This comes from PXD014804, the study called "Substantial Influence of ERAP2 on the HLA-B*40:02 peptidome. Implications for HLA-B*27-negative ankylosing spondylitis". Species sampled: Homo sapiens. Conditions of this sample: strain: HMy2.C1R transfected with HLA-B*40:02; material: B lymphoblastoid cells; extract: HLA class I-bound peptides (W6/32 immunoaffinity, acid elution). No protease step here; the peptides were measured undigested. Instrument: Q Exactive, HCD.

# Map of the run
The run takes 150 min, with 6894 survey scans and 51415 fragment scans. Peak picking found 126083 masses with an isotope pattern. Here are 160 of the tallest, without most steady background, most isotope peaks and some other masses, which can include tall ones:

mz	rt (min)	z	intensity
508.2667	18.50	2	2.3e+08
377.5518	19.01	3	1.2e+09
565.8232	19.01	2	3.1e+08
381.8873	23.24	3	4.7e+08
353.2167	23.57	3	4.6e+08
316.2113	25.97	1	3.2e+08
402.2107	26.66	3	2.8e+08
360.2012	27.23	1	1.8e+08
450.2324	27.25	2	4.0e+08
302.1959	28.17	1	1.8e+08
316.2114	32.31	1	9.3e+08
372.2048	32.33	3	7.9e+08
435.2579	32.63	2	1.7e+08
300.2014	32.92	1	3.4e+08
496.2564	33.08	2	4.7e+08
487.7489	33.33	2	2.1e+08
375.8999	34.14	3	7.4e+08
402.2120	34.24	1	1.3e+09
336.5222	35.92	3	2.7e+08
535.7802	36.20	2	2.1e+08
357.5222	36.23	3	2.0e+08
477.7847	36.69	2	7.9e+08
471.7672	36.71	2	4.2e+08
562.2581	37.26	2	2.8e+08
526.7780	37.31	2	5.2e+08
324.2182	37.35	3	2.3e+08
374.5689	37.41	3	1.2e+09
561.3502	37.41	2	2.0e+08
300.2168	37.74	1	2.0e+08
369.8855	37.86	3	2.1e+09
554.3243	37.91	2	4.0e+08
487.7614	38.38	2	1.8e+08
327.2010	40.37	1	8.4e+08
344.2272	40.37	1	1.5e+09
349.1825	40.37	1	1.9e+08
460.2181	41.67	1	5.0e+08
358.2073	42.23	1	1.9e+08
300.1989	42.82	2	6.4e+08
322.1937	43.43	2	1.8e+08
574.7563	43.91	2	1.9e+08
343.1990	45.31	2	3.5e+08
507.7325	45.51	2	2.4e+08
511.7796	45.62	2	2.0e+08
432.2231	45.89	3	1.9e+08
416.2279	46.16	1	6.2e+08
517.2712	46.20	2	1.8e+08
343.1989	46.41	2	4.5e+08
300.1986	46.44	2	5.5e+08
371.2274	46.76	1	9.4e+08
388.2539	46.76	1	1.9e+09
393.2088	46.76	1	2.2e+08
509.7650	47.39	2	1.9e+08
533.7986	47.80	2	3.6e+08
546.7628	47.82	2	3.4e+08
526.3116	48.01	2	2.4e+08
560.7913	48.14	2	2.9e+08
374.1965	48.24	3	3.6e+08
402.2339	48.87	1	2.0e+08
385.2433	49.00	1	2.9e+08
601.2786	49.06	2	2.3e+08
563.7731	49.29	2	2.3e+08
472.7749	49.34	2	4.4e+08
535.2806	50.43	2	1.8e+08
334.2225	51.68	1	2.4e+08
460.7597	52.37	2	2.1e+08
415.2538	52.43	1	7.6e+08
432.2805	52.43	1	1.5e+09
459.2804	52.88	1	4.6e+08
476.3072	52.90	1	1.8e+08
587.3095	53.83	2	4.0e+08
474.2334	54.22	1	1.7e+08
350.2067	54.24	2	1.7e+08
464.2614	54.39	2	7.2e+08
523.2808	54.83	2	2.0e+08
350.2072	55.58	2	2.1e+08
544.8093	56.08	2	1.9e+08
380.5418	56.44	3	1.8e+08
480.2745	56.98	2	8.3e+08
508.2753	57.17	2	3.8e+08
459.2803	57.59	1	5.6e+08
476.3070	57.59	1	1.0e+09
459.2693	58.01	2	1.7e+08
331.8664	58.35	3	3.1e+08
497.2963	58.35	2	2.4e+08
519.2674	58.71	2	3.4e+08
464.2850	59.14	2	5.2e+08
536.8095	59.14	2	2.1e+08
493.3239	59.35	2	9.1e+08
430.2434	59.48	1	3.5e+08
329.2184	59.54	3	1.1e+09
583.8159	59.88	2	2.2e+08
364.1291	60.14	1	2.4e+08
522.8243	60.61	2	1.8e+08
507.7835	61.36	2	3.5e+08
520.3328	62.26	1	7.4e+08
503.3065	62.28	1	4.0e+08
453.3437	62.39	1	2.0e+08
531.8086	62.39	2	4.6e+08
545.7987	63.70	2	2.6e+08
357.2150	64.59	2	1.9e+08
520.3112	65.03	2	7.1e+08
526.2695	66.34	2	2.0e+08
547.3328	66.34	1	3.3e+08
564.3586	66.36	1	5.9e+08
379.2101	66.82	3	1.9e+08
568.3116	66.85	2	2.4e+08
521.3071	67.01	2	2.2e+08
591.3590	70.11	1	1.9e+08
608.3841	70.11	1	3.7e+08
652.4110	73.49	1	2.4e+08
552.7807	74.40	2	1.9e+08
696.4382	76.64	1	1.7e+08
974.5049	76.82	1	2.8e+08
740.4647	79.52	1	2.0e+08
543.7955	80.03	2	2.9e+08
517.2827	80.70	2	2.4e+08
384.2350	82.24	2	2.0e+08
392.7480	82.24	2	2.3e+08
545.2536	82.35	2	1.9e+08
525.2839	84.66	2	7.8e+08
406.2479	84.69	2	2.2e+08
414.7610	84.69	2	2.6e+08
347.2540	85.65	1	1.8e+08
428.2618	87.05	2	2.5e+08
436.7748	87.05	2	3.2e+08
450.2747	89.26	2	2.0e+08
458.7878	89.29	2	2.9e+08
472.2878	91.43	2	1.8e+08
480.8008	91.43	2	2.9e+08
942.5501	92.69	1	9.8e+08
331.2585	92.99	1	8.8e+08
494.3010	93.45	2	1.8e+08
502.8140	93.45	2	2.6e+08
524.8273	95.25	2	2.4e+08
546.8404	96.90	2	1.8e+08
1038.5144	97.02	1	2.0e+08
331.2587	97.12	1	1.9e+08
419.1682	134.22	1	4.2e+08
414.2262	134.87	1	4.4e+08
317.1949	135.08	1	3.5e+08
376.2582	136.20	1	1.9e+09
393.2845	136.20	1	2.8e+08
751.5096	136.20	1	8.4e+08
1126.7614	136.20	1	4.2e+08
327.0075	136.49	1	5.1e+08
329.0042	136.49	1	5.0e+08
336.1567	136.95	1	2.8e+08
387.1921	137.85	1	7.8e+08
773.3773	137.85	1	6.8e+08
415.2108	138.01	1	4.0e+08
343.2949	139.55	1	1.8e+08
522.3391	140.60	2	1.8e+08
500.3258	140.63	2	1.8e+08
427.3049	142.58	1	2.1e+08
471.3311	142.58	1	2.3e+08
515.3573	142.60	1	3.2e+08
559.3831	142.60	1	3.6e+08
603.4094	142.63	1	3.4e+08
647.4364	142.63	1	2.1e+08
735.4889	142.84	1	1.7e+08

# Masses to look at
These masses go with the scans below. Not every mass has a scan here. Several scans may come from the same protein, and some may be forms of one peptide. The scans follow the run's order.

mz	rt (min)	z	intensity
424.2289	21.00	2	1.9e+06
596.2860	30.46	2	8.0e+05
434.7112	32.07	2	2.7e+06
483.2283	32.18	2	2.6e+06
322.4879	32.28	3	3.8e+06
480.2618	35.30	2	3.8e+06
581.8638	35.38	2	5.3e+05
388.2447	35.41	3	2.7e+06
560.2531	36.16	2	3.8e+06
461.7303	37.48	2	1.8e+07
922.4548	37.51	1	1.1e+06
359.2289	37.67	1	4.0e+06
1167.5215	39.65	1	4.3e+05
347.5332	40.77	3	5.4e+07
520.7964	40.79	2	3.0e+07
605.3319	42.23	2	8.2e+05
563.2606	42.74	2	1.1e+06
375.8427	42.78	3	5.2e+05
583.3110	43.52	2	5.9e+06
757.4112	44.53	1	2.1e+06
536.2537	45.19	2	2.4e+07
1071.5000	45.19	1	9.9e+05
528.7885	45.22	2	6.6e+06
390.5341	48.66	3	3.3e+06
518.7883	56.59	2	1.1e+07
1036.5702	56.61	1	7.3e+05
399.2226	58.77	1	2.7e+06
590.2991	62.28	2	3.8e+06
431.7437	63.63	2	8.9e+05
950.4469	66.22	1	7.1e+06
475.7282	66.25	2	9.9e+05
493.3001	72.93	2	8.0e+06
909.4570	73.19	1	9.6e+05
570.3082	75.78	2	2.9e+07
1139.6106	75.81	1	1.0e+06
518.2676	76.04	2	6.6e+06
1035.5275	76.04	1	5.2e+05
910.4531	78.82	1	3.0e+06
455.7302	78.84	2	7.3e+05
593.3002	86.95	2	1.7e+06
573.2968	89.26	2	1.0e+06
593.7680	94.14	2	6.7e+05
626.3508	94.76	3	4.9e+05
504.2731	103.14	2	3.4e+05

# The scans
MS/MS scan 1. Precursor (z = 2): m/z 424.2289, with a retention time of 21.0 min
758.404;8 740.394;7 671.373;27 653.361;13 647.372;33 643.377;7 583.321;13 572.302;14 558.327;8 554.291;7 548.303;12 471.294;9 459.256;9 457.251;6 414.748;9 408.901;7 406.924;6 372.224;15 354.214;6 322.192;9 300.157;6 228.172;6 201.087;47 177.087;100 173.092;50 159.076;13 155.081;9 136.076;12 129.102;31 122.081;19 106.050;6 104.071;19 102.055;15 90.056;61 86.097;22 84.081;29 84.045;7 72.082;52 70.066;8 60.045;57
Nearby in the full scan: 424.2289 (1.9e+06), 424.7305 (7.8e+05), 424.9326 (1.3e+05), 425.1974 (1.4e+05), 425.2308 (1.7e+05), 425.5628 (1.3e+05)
Putative peptide: AEVKGSVSA
Estimated confidence: very strong, 99%
Protein: ATP-dependent DNA helicase Q5 (RECQL5, O94762)
Annotated peaks: 60.045: imm S, 72.082: imm V, 84.045: imm E-H2O, 84.081: imm K-NH3, 90.056: y_1, 102.055: imm E, 159.076: y_2-H2O, 173.092: a_2, 177.087: y_2, 201.087: b_2, 228.172: int. VK, 300.157: b_3, 372.224: int. VKGS, 548.303: y_6, 554.291: b_6-H2O, 572.302: b_6, 643.377: a_7, 647.372: y_7, 653.361: b_7-H2O, 671.373: b_7, 740.394: b_8-H2O, 758.404: b_8

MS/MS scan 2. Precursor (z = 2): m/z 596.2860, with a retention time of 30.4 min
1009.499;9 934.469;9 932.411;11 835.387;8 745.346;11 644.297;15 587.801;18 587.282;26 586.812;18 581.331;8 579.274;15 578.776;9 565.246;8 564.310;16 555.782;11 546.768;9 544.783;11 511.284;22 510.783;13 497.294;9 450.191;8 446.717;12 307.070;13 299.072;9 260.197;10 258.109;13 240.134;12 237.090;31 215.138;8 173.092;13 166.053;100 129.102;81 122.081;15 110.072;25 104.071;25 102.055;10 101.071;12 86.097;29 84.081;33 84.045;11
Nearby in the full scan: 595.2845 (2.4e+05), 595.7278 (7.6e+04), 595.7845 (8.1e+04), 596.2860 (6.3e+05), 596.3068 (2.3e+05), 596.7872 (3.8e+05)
Putative peptide: QEVKIENNAM[Oxidation]
Estimated confidence: strong, 90%
Protein: E3 ubiquitin-protein ligase UBR1 (UBR1, Q8IWV7)
Annotated peaks: 84.045: imm E-H2O, 84.081: imm K-NH3, 86.097: imm L/I, 101.071: a_1, 102.055: imm E, 166.053: y_1, 173.092: y_2-CH4SO, 237.090: y_2, 258.109: b_2, 581.331: b_5-NH3, 587.282: parent-H2O²⁺, 835.387: y_7, 934.469: y_8, 1009.499: b_9-NH3

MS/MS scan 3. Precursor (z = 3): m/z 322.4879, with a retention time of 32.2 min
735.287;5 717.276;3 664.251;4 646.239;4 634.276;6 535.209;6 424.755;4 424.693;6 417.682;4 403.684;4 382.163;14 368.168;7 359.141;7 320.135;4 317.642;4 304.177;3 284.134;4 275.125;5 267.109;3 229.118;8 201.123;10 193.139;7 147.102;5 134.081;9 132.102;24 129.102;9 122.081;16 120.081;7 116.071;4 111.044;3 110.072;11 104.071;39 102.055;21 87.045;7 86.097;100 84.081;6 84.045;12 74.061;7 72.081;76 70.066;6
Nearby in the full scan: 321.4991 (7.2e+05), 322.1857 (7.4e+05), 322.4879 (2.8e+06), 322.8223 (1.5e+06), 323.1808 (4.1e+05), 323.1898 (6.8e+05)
Putative peptide: VEMHHEAL
Estimated confidence: strong, 95%
Protein: Elongation factor 1-alpha 1 (EEF1A1, P68104) (or a close relative)
Annotated peaks: 72.081: imm V, 84.045: imm E-H2O, 86.097: imm L/I, 102.055: imm E, 110.072: imm H, 132.102: y_1, 201.123: a_2, 229.118: b_2, 267.109: int. HE, 275.125: int. HH, 317.642: b_5²⁺, 382.163: b_6²⁺, 417.682: b_7²⁺, 424.693: y_7-H2O²⁺, 535.209: int. EMHH, 634.276: b_5

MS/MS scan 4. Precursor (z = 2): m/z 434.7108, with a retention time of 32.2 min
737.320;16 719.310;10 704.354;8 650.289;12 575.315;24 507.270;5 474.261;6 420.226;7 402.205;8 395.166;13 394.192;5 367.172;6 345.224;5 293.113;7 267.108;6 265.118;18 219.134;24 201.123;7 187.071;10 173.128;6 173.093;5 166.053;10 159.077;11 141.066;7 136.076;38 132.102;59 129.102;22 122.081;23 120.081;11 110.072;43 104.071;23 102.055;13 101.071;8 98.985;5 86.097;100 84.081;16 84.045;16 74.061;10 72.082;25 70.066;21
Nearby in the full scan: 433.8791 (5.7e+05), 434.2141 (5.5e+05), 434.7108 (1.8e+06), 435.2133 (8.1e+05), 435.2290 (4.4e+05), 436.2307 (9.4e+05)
Putative peptide: GEAHPSASL
Estimated confidence: very strong, 99%
Protein: Transmembrane protein 209 (TMEM209, Q96SK2)
Annotated peaks: 70.066: imm P, 84.045: imm E-H2O, 86.097: imm L/I, 102.055: imm E, 110.072: imm H, 132.102: y_1, 159.077: a_2, 187.071: b_2, 201.123: y_2-H2O, 219.134: y_2, 367.172: a_4, 395.166: b_4, 474.261: y_5, 650.289: b_7, 719.310: b_8-H2O, 737.320: b_8

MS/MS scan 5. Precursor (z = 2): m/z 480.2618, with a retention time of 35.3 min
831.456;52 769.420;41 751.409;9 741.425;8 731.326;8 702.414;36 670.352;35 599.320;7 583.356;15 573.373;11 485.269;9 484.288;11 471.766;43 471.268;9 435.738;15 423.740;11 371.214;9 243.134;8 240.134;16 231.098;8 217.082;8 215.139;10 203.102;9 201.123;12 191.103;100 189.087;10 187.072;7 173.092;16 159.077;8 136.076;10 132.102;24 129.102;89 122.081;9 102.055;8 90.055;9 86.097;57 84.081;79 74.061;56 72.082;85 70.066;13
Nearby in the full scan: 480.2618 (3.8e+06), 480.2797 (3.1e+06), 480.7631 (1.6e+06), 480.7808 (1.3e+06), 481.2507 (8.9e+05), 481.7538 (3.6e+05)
Putative peptide: GEKGIGGAVTA
Estimated confidence: very strong, 99%
Protein: Nuclear transcription factor Y subunit beta (NFYB, P25208)
Annotated peaks: 72.082: imm V, 74.061: imm T, 84.081: imm K-NH3, 86.097: imm L/I, 90.055: y_1, 102.055: imm E, 159.077: a_2, 173.092: y_2-H2O, 187.072: b_2, 191.103: y_2, 201.123: int. VT, 435.738: b_10²⁺, 485.269: b_5, 599.320: b_7, 670.352: b_8, 741.425: a_9, 751.409: b_9-H2O, 769.420: b_9

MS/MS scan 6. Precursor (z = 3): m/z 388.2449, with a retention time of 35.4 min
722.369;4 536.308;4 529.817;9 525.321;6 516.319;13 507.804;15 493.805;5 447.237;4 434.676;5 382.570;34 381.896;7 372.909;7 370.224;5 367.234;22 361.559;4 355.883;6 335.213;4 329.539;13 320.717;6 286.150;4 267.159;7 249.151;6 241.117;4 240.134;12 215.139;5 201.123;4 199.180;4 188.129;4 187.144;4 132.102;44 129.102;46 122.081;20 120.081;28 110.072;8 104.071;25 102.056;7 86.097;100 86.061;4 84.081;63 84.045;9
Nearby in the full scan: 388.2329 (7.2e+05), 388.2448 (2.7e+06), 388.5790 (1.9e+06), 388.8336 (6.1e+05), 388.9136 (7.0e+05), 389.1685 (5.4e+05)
Putative peptide: KEKKIKEFL
Estimated confidence: strong, 90%
Protein: Cholesterol transporter ABCA5 (ABCA5, Q8WWZ7)
Annotated peaks: 84.045: imm E-H2O, 84.081: imm K-NH3, 86.097: imm L/I, 102.056: imm E, 120.081: imm F, 132.102: y_1, 240.134: b_2-H2O, 241.117: b_2-NH3, 382.570: parent-NH3³⁺, 507.804: b_8-NH3²⁺, 516.319: b_8²⁺, 536.308: y_4

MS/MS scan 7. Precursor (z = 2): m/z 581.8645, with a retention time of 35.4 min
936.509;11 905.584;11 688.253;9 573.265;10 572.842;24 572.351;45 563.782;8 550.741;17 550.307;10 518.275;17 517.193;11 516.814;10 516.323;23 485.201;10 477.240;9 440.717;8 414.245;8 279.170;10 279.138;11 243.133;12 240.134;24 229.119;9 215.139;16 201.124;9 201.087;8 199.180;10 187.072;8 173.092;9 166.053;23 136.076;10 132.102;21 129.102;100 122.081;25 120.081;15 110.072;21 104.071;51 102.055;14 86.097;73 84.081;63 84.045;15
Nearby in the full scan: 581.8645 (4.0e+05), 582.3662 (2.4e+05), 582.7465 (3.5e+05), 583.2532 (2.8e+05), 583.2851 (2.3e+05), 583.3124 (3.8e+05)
Putative peptide: KEKKIKEFL
Estimated confidence: strong, 90%
Protein: Cholesterol transporter ABCA5 (ABCA5, Q8WWZ7)
Annotated peaks: 84.045: imm E-H2O, 84.081: imm K-NH3, 86.097: imm L/I, 102.055: imm E, 120.081: imm F, 132.102: y_1, 240.134: b_2-H2O, 279.170: y_2, 516.323: b_8²⁺, 905.584: y_7

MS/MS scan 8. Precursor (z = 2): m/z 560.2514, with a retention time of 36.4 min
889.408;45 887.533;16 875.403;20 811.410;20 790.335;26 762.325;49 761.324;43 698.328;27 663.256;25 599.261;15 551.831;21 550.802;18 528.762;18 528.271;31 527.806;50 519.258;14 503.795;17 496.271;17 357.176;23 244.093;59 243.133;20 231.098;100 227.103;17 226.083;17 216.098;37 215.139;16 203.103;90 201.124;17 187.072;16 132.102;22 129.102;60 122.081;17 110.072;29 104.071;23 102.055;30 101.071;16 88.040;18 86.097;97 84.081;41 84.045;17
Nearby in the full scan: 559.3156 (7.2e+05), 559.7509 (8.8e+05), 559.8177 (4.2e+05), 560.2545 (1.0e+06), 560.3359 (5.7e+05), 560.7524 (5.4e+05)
Putative peptide: TEVDIM[Oxidation]SHAT
Estimated confidence: weak, 60%
Protein: Bifunctional phosphoribosylaminoimidazole carboxylase/phosphoribosylaminoimidazole succinocarboxamide synthetase (PAICS, P22234), if the peptide is right
Annotated peaks: 84.045: imm E-H2O, 86.097: imm L/I, 88.040: imm D, 102.055: y_1-H2O, 110.072: imm H, 203.103: a_2, 231.098: b_2, 790.335: y_7, 889.408: y_8

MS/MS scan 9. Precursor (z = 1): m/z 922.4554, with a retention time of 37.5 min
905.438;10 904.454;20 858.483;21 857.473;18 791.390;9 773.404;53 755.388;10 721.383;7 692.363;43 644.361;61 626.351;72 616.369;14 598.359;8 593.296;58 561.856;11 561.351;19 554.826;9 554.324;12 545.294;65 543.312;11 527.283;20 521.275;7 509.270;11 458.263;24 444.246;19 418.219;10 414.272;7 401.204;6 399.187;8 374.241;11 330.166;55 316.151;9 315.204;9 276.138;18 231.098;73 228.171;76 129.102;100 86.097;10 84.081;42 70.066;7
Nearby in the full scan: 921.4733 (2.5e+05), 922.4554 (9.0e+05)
Putative peptide: TEVKSVEM
Estimated confidence: very strong, 99%
Protein: Elongation factor 1-alpha 1 (EEF1A1, P68104) (or a close relative)
Annotated peaks: 84.081: imm K-NH3, 228.171: int. VK, 231.098: b_2, 315.204: int. VKS, 316.151: int. SVE, 330.166: b_3, 414.272: int. VKSV, 444.246: int. EVKS, 458.263: b_4, 527.283: b_5-H2O, 545.294: b_5, 593.296: y_5, 616.369: a_6, 626.351: b_6-H2O, 644.361: b_6, 692.363: y_6, 755.388: b_7-H2O, 773.404: b_7

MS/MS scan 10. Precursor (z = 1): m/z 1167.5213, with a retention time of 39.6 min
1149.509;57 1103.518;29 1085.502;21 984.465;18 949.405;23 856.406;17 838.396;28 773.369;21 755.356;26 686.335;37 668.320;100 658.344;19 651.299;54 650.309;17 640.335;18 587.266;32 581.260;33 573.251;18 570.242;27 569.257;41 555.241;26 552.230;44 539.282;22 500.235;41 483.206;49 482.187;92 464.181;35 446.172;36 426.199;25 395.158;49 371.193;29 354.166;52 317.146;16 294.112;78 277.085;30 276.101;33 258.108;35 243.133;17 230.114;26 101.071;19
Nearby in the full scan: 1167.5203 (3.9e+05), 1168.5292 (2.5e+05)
Putative peptide: QEIESVSTQM[Oxidation]
Estimated confidence: very strong, 99%
Protein: Transmembrane protein 209 (TMEM209, Q96SK2)
Annotated peaks: 101.071: a_1, 230.114: a_2, 243.133: int. EI, 258.108: b_2, 276.101: y_2-H2O, 294.112: y_2, 317.146: int. STQ, 371.193: b_3, 395.158: y_3, 464.181: y_4-H2O, 482.187: y_4, 500.235: b_4, 569.257: b_5-H2O, 570.242: b_5-NH3, 581.260: y_5, 587.266: b_5, 658.344: a_6, 668.320: b_6-H2O, 686.335: b_6, 755.356: b_7-H2O, 773.369: b_7, 856.406: b_8-H2O, 984.465: b_9-H2O, 1103.518: parent-CH4SO, 1149.509: parent-H2O

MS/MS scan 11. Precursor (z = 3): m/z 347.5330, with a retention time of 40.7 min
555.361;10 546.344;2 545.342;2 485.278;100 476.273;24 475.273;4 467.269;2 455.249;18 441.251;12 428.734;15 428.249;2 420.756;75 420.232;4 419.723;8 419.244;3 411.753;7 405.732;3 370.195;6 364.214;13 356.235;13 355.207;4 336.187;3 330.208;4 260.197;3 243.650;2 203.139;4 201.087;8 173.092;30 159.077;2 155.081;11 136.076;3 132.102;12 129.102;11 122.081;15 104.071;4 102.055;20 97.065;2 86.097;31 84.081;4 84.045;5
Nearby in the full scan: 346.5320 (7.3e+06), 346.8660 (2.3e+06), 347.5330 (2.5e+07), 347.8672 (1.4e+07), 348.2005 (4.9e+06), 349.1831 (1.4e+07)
Putative peptide: AEERPRVAL
Estimated confidence: very strong, 99%
Protein: Disco-interacting protein 2 homolog B (DIP2B, Q9P265)
Annotated peaks: 84.045: imm E-H2O, 86.097: imm L/I, 102.055: imm E, 132.102: y_1, 173.092: a_2, 201.087: b_2, 203.139: y_2, 356.235: y_6²⁺, 370.195: b_6²⁺, 411.753: y_7-H2O²⁺, 420.756: y_7²⁺, 455.249: b_8²⁺, 476.273: y_8-H2O²⁺, 485.278: y_8²⁺, 555.361: y_5

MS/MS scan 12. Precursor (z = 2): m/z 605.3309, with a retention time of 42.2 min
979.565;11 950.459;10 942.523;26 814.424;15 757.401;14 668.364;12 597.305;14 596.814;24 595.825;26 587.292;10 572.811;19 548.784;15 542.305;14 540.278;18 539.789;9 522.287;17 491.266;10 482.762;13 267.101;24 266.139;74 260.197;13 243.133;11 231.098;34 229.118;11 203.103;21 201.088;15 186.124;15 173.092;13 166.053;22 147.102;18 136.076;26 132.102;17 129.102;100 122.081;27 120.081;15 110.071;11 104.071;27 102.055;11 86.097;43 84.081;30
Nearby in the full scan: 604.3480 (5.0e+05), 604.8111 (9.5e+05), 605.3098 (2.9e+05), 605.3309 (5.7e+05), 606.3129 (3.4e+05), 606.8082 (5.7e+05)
Putative peptide: TELKNNSYKL
Estimated confidence: strong, 90%
Protein: Eukaryotic translation initiation factor 3 subunit D (EIF3D, O15371)
Annotated peaks: 84.081: imm K-NH3, 86.097: imm L/I, 102.055: imm E, 132.102: y_1, 136.076: imm Y, 203.103: a_2, 231.098: b_2, 260.197: y_2, 596.814: parent-NH3²⁺, 950.459: b_8, 979.565: y_8

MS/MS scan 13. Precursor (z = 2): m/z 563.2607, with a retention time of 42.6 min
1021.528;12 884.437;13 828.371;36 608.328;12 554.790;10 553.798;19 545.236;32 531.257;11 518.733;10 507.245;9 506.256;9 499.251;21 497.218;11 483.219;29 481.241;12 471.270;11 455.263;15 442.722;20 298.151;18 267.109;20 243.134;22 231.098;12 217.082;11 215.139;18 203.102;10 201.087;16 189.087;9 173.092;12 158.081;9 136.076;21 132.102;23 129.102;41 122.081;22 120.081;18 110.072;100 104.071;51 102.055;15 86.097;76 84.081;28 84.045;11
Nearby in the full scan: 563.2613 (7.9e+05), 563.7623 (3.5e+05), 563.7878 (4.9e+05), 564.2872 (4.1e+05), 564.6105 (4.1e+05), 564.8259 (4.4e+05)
Putative peptide: HEM[Oxidation]FPAVHAA
Estimated confidence: strong, 90%
Protein: Tetratricopeptide repeat protein 33 (TTC33, Q6PID6)
Annotated peaks: 84.045: imm E-H2O, 102.055: imm E, 110.072: imm H, 120.081: imm F, 267.109: b_2, 298.151: y_3, 483.219: b_8²⁺, 497.218: b_4-CH4SO, 518.733: b_9²⁺, 828.371: b_7

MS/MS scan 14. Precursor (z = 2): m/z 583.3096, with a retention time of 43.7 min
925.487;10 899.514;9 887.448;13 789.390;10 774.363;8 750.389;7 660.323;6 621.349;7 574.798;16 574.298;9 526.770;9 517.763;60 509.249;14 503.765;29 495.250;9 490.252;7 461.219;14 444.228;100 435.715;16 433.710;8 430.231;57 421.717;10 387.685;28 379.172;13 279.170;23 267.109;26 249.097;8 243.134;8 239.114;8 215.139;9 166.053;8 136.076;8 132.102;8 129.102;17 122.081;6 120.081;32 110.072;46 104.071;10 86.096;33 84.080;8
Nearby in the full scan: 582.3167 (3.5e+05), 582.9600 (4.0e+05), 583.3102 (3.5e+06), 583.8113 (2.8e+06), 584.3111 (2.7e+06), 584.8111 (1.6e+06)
Putative peptide: HEKQHNIFL
Estimated confidence: very strong, 99%
Protein: Kinesin-like protein KIF11 (KIF11, P52732)
Annotated peaks: 84.080: imm K-NH3, 86.096: imm L/I, 110.072: imm H, 120.081: imm F, 132.102: y_1, 239.114: a_2, 249.097: b_2-H2O, 267.109: b_2, 279.170: y_2, 379.172: b_6-NH3²⁺, 387.685: b_6²⁺, 435.715: b_7-NH3²⁺, 444.228: b_7²⁺, 509.249: b_8-NH3²⁺, 517.763: b_8²⁺, 574.298: parent-H2O²⁺, 574.798: parent-NH3²⁺, 660.323: b_5, 774.363: b_6, 887.448: b_7, 899.514: y_7

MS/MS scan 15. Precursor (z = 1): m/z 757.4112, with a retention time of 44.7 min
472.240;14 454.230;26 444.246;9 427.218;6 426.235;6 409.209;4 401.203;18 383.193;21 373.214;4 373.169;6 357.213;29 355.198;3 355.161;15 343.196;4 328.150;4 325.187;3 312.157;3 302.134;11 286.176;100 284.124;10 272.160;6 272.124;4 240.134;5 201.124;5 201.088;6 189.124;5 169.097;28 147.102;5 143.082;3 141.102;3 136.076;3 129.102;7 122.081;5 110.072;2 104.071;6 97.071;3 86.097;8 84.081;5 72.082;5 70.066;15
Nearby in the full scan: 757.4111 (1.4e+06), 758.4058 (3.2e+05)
Putative peptide: AETVAPAV
Estimated confidence: very strong, 99%
Protein: Extended synaptotagmin-1 (ESYT1, Q9BSJ8)
Annotated peaks: 70.066: imm P, 72.082: imm V, 141.102: int. AP-CO, 169.097: int. AP, 189.124: y_2, 201.088: b_2, 201.124: int. TV, 240.134: int. APA, 272.160: int. TVA, 286.176: y_3, 302.134: b_3, 357.213: y_4, 383.193: b_4-H2O, 401.203: b_4, 444.246: a_5, 454.230: b_5-H2O, 472.240: b_5

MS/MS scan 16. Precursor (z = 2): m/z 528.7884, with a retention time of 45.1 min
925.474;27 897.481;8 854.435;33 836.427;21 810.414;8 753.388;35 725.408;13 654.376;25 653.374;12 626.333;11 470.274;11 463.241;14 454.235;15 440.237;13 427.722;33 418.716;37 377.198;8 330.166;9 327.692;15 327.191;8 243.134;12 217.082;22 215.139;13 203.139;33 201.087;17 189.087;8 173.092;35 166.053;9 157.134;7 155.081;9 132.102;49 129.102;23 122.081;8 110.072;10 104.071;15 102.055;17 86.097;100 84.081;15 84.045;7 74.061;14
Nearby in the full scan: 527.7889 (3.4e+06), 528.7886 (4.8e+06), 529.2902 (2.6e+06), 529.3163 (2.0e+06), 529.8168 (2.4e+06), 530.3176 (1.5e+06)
Putative peptide: LERAPGETAL
Estimated confidence: very strong, 99%
Protein: E3 ubiquitin-protein ligase HECTD1 (HECTD1, Q9ULT8)
Annotated peaks: 74.061: imm T, 84.045: imm E-H2O, 86.097: imm L/I, 102.055: imm E, 132.102: y_1, 155.081: int. PG, 173.092: int. TA, 203.139: y_2, 215.139: a_2, 243.134: b_2, 377.198: b_7²⁺, 418.716: b_8-H2O²⁺, 427.722: b_8²⁺, 454.235: b_9-H2O²⁺, 463.241: b_9²⁺, 470.274: b_4, 753.388: b_7, 836.427: b_8-H2O, 854.435: b_8, 897.481: a_9, 925.474: b_9

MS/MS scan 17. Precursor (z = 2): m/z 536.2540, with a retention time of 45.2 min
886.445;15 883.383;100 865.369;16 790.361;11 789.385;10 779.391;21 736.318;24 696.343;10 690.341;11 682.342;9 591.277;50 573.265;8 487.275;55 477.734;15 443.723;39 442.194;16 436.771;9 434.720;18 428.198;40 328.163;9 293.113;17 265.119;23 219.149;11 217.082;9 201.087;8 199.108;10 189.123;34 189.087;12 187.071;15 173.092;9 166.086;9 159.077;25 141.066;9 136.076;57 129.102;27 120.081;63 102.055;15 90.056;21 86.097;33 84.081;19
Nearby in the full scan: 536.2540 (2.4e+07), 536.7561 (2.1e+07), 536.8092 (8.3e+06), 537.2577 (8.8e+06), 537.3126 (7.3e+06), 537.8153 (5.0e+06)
Putative peptide: YEKEGEFVA
Estimated confidence: strong, 95%
Protein: Proliferation-associated protein 2G4 (PA2G4, Q9UQ80)
Annotated peaks: 84.081: imm K-NH3, 90.056: y_1, 102.055: imm E, 120.081: imm F, 136.076: imm Y, 159.077: int. EG-CO, 187.071: int. EG, 189.123: y_2, 265.119: a_2, 293.113: b_2, 442.194: b_7²⁺, 736.318: b_6, 779.391: y_7, 865.369: b_7-H2O, 883.383: b_7

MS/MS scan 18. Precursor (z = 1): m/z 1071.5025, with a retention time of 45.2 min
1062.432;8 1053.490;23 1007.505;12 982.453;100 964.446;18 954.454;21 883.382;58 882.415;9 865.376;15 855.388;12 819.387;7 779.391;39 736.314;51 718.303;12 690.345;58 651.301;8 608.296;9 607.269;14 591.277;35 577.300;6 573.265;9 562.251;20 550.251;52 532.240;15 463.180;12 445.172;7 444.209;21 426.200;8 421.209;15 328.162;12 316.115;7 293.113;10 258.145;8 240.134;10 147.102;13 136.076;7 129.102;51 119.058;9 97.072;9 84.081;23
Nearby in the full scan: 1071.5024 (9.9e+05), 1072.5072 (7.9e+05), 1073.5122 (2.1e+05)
Same neutral mass as scan 17, in a different charge state and at about the same time. Recurring here: that scan's b_2, b_6, b_7 and y_7.
Putative peptide: YEKEGEFVA
Estimated confidence: very strong, 99%
Protein: Proliferation-associated protein 2G4 (PA2G4, Q9UQ80)
Annotated peaks: 84.081: imm K-NH3, 136.076: imm Y, 240.134: int. EK-H2O, 258.145: int. EK, 293.113: b_2, 316.115: int. EGE, 421.209: b_3, 444.209: int. EKEG, 463.180: int. EGEF, 532.240: b_4-H2O, 550.251: b_4, 607.269: b_5, 651.301: y_6, 718.303: b_6-H2O, 736.314: b_6, 779.391: y_7, 855.388: a_7, 865.376: b_7-H2O, 883.382: b_7, 954.454: a_8, 964.446: b_8-H2O, 982.453: b_8, 1053.490: parent-H2O

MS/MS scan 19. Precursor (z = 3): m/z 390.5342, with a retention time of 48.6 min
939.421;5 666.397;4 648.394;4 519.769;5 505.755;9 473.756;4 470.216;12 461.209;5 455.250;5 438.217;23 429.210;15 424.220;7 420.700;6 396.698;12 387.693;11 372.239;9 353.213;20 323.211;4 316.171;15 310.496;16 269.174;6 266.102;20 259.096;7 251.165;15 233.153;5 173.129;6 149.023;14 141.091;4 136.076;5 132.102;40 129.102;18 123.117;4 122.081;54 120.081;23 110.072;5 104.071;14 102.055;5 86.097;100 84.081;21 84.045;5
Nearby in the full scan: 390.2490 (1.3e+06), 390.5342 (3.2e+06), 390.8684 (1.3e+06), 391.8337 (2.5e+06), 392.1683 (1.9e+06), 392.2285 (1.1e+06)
Putative peptide: KDKEFGSM[Oxidation]VL
Estimated confidence: strong, 90%
Protein: Replication factor C subunit 5 (RFC5, P40937)
Annotated peaks: 84.045: imm E-H2O, 84.081: imm K-NH3, 86.097: imm L/I, 102.055: imm E, 120.081: imm F, 132.102: y_1, 387.693: b_7-H2O²⁺, 396.698: b_7²⁺, 461.209: b_8-H2O²⁺, 470.216: b_8²⁺, 939.421: b_8

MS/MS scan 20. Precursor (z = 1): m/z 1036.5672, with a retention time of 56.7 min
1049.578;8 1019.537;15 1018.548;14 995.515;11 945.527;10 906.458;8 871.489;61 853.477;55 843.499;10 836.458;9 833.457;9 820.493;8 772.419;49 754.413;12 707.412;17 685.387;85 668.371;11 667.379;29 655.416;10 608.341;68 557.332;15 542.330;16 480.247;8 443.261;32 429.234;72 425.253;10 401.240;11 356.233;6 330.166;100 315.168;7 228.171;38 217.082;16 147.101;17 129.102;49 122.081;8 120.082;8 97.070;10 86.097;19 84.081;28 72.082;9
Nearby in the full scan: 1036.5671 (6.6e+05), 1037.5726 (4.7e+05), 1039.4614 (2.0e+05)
Putative peptide: SEIVKQSVF
Estimated confidence: very strong, 99%
Protein: Glycogen phosphorylase, brain form (PYGB, P11216)
Annotated peaks: 72.082: imm V, 84.081: imm K-NH3, 86.097: imm L/I, 120.082: imm F, 217.082: b_2, 228.171: int. VK, 315.168: int. QSV, 330.166: b_3, 356.233: int. VKQ, 401.240: a_4, 429.234: b_4, 443.261: int. VKQS, 480.247: y_4, 557.332: b_5, 608.341: y_5, 667.379: b_6-H2O, 685.387: b_6, 707.412: y_6, 754.413: b_7-H2O, 772.419: b_7, 820.493: y_7, 843.499: a_8, 853.477: b_8-H2O, 871.489: b_8, 1018.548: parent-H2O, 1019.537: parent-NH3

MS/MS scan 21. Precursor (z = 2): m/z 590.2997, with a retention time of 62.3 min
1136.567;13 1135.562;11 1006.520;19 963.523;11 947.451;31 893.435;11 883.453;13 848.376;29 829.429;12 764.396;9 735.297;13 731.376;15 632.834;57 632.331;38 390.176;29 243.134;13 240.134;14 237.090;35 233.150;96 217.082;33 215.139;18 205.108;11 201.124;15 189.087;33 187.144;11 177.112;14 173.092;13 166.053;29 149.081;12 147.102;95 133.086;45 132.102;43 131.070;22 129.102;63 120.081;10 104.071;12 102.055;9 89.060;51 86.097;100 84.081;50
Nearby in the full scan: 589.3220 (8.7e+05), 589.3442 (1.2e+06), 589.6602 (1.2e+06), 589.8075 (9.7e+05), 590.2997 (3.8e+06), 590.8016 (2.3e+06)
Putative peptide: SEDGM[Oxidation]KALVTL
Estimated confidence: very strong, 99%
Protein: Replication factor C subunit 5 (RFC5, P40937)
Annotated peaks: 84.081: imm K-NH3, 86.097: imm L/I, 102.055: imm E, 132.102: y_1, 189.087: a_2, 215.139: y_2-H2O, 217.082: b_2, 233.150: y_2, 735.297: b_7, 848.376: b_8, 883.453: b_9-CH4SO, 947.451: b_9, 963.523: y_9

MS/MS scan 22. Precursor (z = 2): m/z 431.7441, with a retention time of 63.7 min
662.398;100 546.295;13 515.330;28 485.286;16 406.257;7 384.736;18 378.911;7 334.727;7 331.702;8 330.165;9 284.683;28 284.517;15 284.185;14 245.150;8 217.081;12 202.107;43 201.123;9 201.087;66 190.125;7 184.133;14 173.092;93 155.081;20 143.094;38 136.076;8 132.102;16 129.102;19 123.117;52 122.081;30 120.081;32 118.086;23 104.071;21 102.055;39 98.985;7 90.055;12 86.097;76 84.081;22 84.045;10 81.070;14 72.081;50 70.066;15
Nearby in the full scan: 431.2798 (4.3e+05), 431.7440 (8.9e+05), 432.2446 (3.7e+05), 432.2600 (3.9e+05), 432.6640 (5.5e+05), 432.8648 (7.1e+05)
Putative peptide: AEFGRIAV
Estimated confidence: strong, 85%
Protein: COMM domain-containing protein 2 (COMMD2, Q86X83)
Annotated peaks: 72.081: imm V, 84.045: imm E-H2O, 86.097: imm L/I, 102.055: imm E, 118.086: y_1, 120.081: imm F, 173.092: a_2, 201.087: b_2, 331.702: y_6²⁺, 515.330: y_5, 662.398: y_6

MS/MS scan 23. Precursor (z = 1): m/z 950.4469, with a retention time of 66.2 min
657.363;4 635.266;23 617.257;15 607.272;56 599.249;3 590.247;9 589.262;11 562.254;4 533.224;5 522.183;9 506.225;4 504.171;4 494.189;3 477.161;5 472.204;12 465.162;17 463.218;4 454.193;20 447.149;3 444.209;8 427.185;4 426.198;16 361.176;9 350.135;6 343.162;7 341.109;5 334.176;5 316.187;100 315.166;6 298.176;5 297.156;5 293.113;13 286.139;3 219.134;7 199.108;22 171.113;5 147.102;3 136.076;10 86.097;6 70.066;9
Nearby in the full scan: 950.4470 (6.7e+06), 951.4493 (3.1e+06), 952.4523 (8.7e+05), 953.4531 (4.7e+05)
Putative peptide: YEGDGIPTV
Estimated confidence: very strong, 99%
Protein: Bifunctional phosphoribosylaminoimidazole carboxylase/phosphoribosylaminoimidazole succinocarboxamide synthetase (PAICS, P22234)
Annotated peaks: 70.066: imm P, 86.097: imm L/I, 136.076: imm Y, 171.113: int. GI, 199.108: int. PT, 219.134: y_2, 286.139: int. DGI, 293.113: b_2, 298.176: y_3-H2O, 316.187: y_3, 343.162: int. GDGI, 350.135: b_3, 447.149: b_4-H2O, 465.162: b_4, 494.189: a_5, 504.171: b_5-H2O, 522.183: b_5, 607.272: a_6, 617.257: b_6-H2O, 635.266: b_6

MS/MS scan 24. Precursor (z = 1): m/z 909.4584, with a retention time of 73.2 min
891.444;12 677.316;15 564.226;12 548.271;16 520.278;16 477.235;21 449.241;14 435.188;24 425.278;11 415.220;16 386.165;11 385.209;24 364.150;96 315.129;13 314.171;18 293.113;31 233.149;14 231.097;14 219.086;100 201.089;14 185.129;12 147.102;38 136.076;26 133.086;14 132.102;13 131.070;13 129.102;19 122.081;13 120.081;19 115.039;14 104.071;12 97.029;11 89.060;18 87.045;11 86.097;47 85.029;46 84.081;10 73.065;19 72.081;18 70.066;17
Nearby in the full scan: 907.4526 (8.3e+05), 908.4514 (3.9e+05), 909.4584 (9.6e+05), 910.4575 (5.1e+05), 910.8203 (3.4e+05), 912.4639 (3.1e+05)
Putative peptide: YEAALETI
Estimated confidence: moderate, 65%
Close rivals: YEALAETL (very weak, 25%)
Another sequence also explains some of the peaks.
Protein: 26S proteasome non-ATPase regulatory subunit 11 (PSMD11, O00231), if the peptide is right
Annotated peaks under the best match: 86.097: imm L/I, 132.102: y_1, 136.076: imm Y, 233.149: y_2, 293.113: b_2, 314.171: int. ALE, 364.150: b_3, 385.209: int. EAAL, 415.220: int. ALET, 435.188: b_4, 520.278: a_5, 548.271: b_5, 677.316: b_6, 891.444: parent-H2O

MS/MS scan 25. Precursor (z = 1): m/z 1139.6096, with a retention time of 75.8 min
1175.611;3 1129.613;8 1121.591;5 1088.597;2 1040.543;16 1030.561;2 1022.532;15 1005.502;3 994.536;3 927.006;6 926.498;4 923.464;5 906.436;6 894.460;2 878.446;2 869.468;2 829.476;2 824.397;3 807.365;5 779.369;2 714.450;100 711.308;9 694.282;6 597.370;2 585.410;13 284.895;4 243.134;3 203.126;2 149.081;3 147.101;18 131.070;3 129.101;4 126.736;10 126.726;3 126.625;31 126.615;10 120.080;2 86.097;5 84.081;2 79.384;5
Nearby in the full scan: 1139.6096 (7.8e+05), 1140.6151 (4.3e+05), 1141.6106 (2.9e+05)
Putative peptide: FYDERIVVV
Estimated confidence: very strong, 99%
Protein: Disco-interacting protein 2 homolog B (DIP2B, Q9P265)
Annotated peaks: 86.097: imm L/I, 120.080: imm F, 585.410: y_5, 694.282: b_5-NH3, 711.308: b_5, 714.450: y_6, 807.365: b_6-NH3, 824.397: b_6, 829.476: y_7, 906.436: b_7-NH3, 923.464: b_7, 994.536: a_8, 1005.502: b_8-NH3, 1022.532: b_8, 1121.591: parent-H2O

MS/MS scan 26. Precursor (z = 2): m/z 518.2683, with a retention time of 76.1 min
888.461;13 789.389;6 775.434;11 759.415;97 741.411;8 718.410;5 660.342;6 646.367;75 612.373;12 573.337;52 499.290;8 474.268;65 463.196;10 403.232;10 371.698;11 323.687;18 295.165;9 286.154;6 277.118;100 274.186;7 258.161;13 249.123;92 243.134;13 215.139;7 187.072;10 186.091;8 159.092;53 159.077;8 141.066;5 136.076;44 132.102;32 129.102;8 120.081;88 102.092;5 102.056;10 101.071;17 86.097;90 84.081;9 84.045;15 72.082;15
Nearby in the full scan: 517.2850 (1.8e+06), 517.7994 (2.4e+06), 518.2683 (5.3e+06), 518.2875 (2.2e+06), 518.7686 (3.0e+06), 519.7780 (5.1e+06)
Putative peptide: FEWVAERV
Estimated confidence: very strong, 99%
Protein: Bifunctional phosphoribosylaminoimidazole carboxylase/phosphoribosylaminoimidazole succinocarboxamide synthetase (PAICS, P22234)
Annotated peaks: 72.082: imm V, 84.045: imm E-H2O, 102.056: imm E, 120.081: imm F, 159.092: imm W, 249.123: a_2, 258.161: int. WV-CO, 274.186: y_2, 277.118: b_2, 286.154: int. WV, 371.698: y_6-NH3²⁺, 403.232: y_3, 463.196: b_3, 474.268: y_4, 573.337: y_5, 741.411: y_6-H2O, 759.415: y_6, 888.461: y_7

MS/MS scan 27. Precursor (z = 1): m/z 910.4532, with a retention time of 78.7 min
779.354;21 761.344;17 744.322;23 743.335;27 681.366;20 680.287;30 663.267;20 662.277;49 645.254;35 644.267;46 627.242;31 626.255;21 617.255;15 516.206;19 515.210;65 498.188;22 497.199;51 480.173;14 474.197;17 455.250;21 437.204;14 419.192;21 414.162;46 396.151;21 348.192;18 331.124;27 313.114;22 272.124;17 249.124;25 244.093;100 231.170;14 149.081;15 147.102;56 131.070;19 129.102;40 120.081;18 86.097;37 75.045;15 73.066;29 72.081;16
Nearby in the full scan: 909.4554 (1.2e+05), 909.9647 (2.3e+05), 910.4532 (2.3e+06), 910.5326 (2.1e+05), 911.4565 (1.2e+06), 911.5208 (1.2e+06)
Putative peptide: NESTTFVL
Estimated confidence: very strong, 99%
Protein: Deoxynucleotidyltransferase terminal-interacting protein 1 (DNTTIP1, Q9H147)
Annotated peaks: 72.081: imm V, 86.097: imm L/I, 120.081: imm F, 231.170: y_2, 244.093: b_2, 249.124: int. TF, 331.124: b_3, 348.192: int. TFV, 414.162: b_4-H2O, 437.204: int. STTF, 515.210: b_5-H2O, 662.277: b_6-H2O, 663.267: b_6-NH3, 680.287: b_6, 761.344: b_7-H2O, 779.354: b_7

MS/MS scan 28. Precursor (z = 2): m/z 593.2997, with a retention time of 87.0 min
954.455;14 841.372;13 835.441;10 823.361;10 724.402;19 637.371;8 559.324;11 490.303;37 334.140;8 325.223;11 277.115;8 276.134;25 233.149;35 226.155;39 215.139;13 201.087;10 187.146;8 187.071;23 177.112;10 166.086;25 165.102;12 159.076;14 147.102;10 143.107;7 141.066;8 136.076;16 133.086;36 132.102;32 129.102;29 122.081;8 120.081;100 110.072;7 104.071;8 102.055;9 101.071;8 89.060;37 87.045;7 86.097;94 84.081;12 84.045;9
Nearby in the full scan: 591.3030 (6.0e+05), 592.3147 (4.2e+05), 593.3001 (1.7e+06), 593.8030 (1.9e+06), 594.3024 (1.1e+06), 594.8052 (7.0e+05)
Putative peptide: GEFQSFPKVF
Estimated confidence: very strong, 99%
Protein: Mitochondrial nicotinamide adenine dinucleotide transporter SLC25A51 (SLC25A51, Q9H1U9) (or a close relative)
Annotated peaks: 84.045: imm E-H2O, 84.081: imm K-NH3, 101.071: imm Q, 102.055: imm E, 120.081: imm F, 159.076: a_2, 166.086: y_1, 187.071: b_2, 325.223: int. PKV, 334.140: b_3, 490.303: y_4, 637.371: y_5, 724.402: y_6, 835.441: y_7-NH3

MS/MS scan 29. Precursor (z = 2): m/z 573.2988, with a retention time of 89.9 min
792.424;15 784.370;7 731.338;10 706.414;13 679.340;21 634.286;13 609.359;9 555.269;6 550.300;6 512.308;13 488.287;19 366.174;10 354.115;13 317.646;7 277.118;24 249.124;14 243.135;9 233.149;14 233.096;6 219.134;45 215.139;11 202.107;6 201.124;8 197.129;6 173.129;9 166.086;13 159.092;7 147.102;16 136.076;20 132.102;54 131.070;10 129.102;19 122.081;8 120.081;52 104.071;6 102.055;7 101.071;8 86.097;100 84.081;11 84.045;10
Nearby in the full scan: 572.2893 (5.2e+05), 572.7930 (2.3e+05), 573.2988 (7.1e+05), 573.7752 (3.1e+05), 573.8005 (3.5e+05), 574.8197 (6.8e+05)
Putative peptide: FEYPPPPVSL
Estimated confidence: very strong, 99%
Protein: Probable E3 ubiquitin-protein ligase IRF2BPL (IRF2BPL, Q9H1B7)
Annotated peaks: 84.045: imm E-H2O, 86.097: imm L/I, 102.055: imm E, 120.081: imm F, 132.102: y_1, 136.076: imm Y, 197.129: int. PV, 201.124: y_2-H2O, 219.134: y_2, 249.124: a_2, 277.118: b_2, 488.287: int. PPPPV, 512.308: y_5, 609.359: y_6, 634.286: b_5, 706.414: y_7, 731.338: b_6

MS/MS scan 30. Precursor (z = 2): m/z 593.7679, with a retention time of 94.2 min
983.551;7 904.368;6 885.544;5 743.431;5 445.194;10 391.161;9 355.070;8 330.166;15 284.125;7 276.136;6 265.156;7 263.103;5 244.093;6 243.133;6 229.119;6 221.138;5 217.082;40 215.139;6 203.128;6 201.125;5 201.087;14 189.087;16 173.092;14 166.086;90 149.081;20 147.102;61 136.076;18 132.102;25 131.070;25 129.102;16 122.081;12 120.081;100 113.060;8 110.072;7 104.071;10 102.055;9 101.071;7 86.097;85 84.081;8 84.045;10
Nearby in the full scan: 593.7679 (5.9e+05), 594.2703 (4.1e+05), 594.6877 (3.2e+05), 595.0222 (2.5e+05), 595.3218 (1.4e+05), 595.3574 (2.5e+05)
Putative peptide: SELDFQDSVF
Estimated confidence: very strong, 99%
Protein: COMM domain-containing protein 2 (COMMD2, Q86X83)
Annotated peaks: 84.045: imm E-H2O, 86.097: imm L/I, 101.071: imm Q, 102.055: imm E, 120.081: imm F, 166.086: y_1, 189.087: a_2, 201.125: int. LD-CO, 215.139: int. EL-CO, 217.082: b_2, 229.119: int. LD, 243.133: int. EL, 244.093: int. QD, 263.103: int. DF, 265.156: y_2, 276.136: int. FQ, 330.166: b_3, 391.161: int. DFQ, 445.194: b_4, 904.368: b_8-H2O

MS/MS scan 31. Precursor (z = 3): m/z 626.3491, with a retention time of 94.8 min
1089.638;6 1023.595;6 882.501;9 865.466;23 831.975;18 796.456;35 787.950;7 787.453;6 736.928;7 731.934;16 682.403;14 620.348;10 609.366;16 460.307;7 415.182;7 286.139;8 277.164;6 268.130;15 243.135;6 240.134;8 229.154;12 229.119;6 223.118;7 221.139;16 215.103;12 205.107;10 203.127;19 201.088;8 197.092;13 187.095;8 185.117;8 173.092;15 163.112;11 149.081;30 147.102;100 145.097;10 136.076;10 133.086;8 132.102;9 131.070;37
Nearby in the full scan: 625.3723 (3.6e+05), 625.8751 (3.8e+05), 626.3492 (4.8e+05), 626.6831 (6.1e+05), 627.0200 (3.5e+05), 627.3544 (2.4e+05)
Putative peptide: [Acetyl]-ATAEVLNIGKKLYEGKT
Estimated confidence: strong, 90%
Protein: Bifunctional phosphoribosylaminoimidazole carboxylase/phosphoribosylaminoimidazole succinocarboxamide synthetase (PAICS, P22234)
Annotated peaks: 136.076: imm Y, 197.092: b_2-H2O, 215.103: b_2, 268.130: b_3-H2O, 286.139: b_3, 415.182: b_4, 620.348: parent-H2O³⁺, 682.403: y_12²⁺, 731.934: y_13²⁺, 787.453: y_14-H2O²⁺, 787.950: y_14-NH3²⁺, 796.456: y_14²⁺, 831.975: y_15²⁺, 882.501: y_16²⁺, 1023.595: y_9

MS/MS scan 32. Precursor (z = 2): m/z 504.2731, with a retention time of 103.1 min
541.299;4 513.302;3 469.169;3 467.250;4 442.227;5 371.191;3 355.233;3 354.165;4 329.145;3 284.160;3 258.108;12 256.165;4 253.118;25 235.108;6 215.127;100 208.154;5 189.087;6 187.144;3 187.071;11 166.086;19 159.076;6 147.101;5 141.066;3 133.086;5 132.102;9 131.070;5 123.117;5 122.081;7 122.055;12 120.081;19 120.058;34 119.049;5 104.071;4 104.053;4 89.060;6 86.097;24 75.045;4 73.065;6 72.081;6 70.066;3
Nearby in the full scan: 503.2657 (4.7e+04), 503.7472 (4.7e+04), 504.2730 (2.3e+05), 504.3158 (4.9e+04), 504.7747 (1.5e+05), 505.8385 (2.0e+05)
Putative peptide: GEALAVLTSF
Estimated confidence: very strong, 99%
Protein: Extended synaptotagmin-1 (ESYT1, Q9BSJ8)
Annotated peaks: 72.081: imm V, 86.097: imm L/I, 120.081: imm F, 159.076: a_2, 166.086: y_1, 187.071: b_2, 235.108: y_2-H2O, 253.118: y_2, 256.165: int. ALA, 258.108: b_3, 354.165: y_3, 355.233: int. ALAV, 371.191: b_4, 442.227: b_5, 467.250: y_4, 513.302: a_6, 541.299: b_6

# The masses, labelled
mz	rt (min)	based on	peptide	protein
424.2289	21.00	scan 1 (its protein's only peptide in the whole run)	AEVKGSVSA	RECQL5 (rests on one peptide)
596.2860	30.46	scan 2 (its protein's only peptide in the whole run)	QEVKIENNAM[Oxidation]	UBR1 (rests on one peptide)
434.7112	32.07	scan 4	GEAHPSASL	TMEM209
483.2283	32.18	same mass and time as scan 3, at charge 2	VEMHHEAL	EEF1A1 (or a close relative)
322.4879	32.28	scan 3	VEMHHEAL	EEF1A1 (or a close relative)
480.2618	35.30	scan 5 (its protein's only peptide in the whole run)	GEKGIGGAVTA	NFYB (rests on one peptide)
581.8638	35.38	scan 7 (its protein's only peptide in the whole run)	KEKKIKEFL	ABCA5 (rests on one peptide)
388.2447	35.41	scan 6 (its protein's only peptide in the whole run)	KEKKIKEFL	ABCA5 (rests on one peptide)
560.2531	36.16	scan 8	TEVDIM[Oxidation]SHAT (uncertain)	PAICS, if the peptide is right
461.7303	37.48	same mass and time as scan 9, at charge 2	TEVKSVEM	EEF1A1 (or a close relative)
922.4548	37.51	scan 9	TEVKSVEM	EEF1A1 (or a close relative)
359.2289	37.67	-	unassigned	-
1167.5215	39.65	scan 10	QEIESVSTQM[Oxidation]	TMEM209
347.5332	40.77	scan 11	AEERPRVAL	DIP2B
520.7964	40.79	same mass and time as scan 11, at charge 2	AEERPRVAL	DIP2B
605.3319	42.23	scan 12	TELKNNSYKL	EIF3D
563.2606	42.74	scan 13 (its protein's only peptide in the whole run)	HEM[Oxidation]FPAVHAA	TTC33 (rests on one peptide)
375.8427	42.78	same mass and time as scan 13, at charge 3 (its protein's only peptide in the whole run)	HEM[Oxidation]FPAVHAA	TTC33 (rests on one peptide)
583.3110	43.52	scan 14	HEKQHNIFL	KIF11
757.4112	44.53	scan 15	AETVAPAV	ESYT1
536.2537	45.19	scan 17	YEKEGEFVA	PA2G4
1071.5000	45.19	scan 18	YEKEGEFVA	PA2G4
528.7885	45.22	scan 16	LERAPGETAL	HECTD1
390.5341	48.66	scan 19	KDKEFGSM[Oxidation]VL	RFC5
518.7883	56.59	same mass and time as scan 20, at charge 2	SEIVKQSVF	PYGB
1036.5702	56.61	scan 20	SEIVKQSVF	PYGB
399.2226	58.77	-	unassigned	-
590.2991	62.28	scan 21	SEDGM[Oxidation]KALVTL	RFC5
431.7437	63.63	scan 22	AEFGRIAV	COMMD2
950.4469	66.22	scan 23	YEGDGIPTV	PAICS
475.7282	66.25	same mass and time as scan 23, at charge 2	YEGDGIPTV	PAICS
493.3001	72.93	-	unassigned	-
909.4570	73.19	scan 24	YEAALETI (uncertain)	PSMD11, if the peptide is right
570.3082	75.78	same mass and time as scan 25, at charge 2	FYDERIVVV	DIP2B
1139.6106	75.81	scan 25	FYDERIVVV	DIP2B
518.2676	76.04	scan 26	FEWVAERV	PAICS
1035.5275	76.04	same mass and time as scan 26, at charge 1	FEWVAERV	PAICS
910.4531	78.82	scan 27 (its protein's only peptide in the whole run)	NESTTFVL	DNTTIP1 (rests on one peptide)
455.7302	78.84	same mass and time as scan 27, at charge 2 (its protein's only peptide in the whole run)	NESTTFVL	DNTTIP1 (rests on one peptide)
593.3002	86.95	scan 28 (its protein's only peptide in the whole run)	GEFQSFPKVF	SLC25A51 (or a close relative) (rests on one peptide)
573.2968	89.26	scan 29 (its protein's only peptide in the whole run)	FEYPPPPVSL	IRF2BPL (rests on one peptide)
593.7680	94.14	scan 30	SELDFQDSVF	COMMD2
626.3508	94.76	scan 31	[Acetyl]-ATAEVLNIGKKLYEGKT	PAICS
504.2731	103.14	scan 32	GEALAVLTSF	ESYT1

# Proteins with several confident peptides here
- Scans 3 and 9: 2 peptides of Elongation factor 1-alpha 1 (EEF1A1, P68104). These scans cover residues 287-299 of its 462 residues. Each could also come from a close relative.
- Scans 4 and 10: 2 peptides of Transmembrane protein 209 (TMEM209, Q96SK2). These scans cover residues 4-12 and 353-362 of its 561 residues.
- Scans 11 and 25: 2 peptides of Disco-interacting protein 2 homolog B (DIP2B, Q9P265). These scans cover residues 854-862 and 1286-1294 of its 1576 residues.
- Scans 15 and 32: 2 peptides of Extended synaptotagmin-1 (ESYT1, Q9BSJ8). These scans cover residues 49-58 and 162-169 of its 1104 residues.
- Scans 19 and 21: 2 peptides of Replication factor C subunit 5 (RFC5, P40937). These scans cover residues 79-88 and 198-208 of its 340 residues.
- Scans 22 and 30: 2 peptides of COMM domain-containing protein 2 (COMMD2, Q86X83). These scans cover residues 25-32 and 78-87 of its 199 residues.
- Scans 23, 26 and 31: 3 peptides of Bifunctional phosphoribosylaminoimidazole carboxylase/phosphoribosylaminoimidazole succinocarboxamide synthetase (PAICS, P22234). These scans cover residues 2-18, 249-256 and 316-324 of its 425 residues. Scan 8 may belong here too.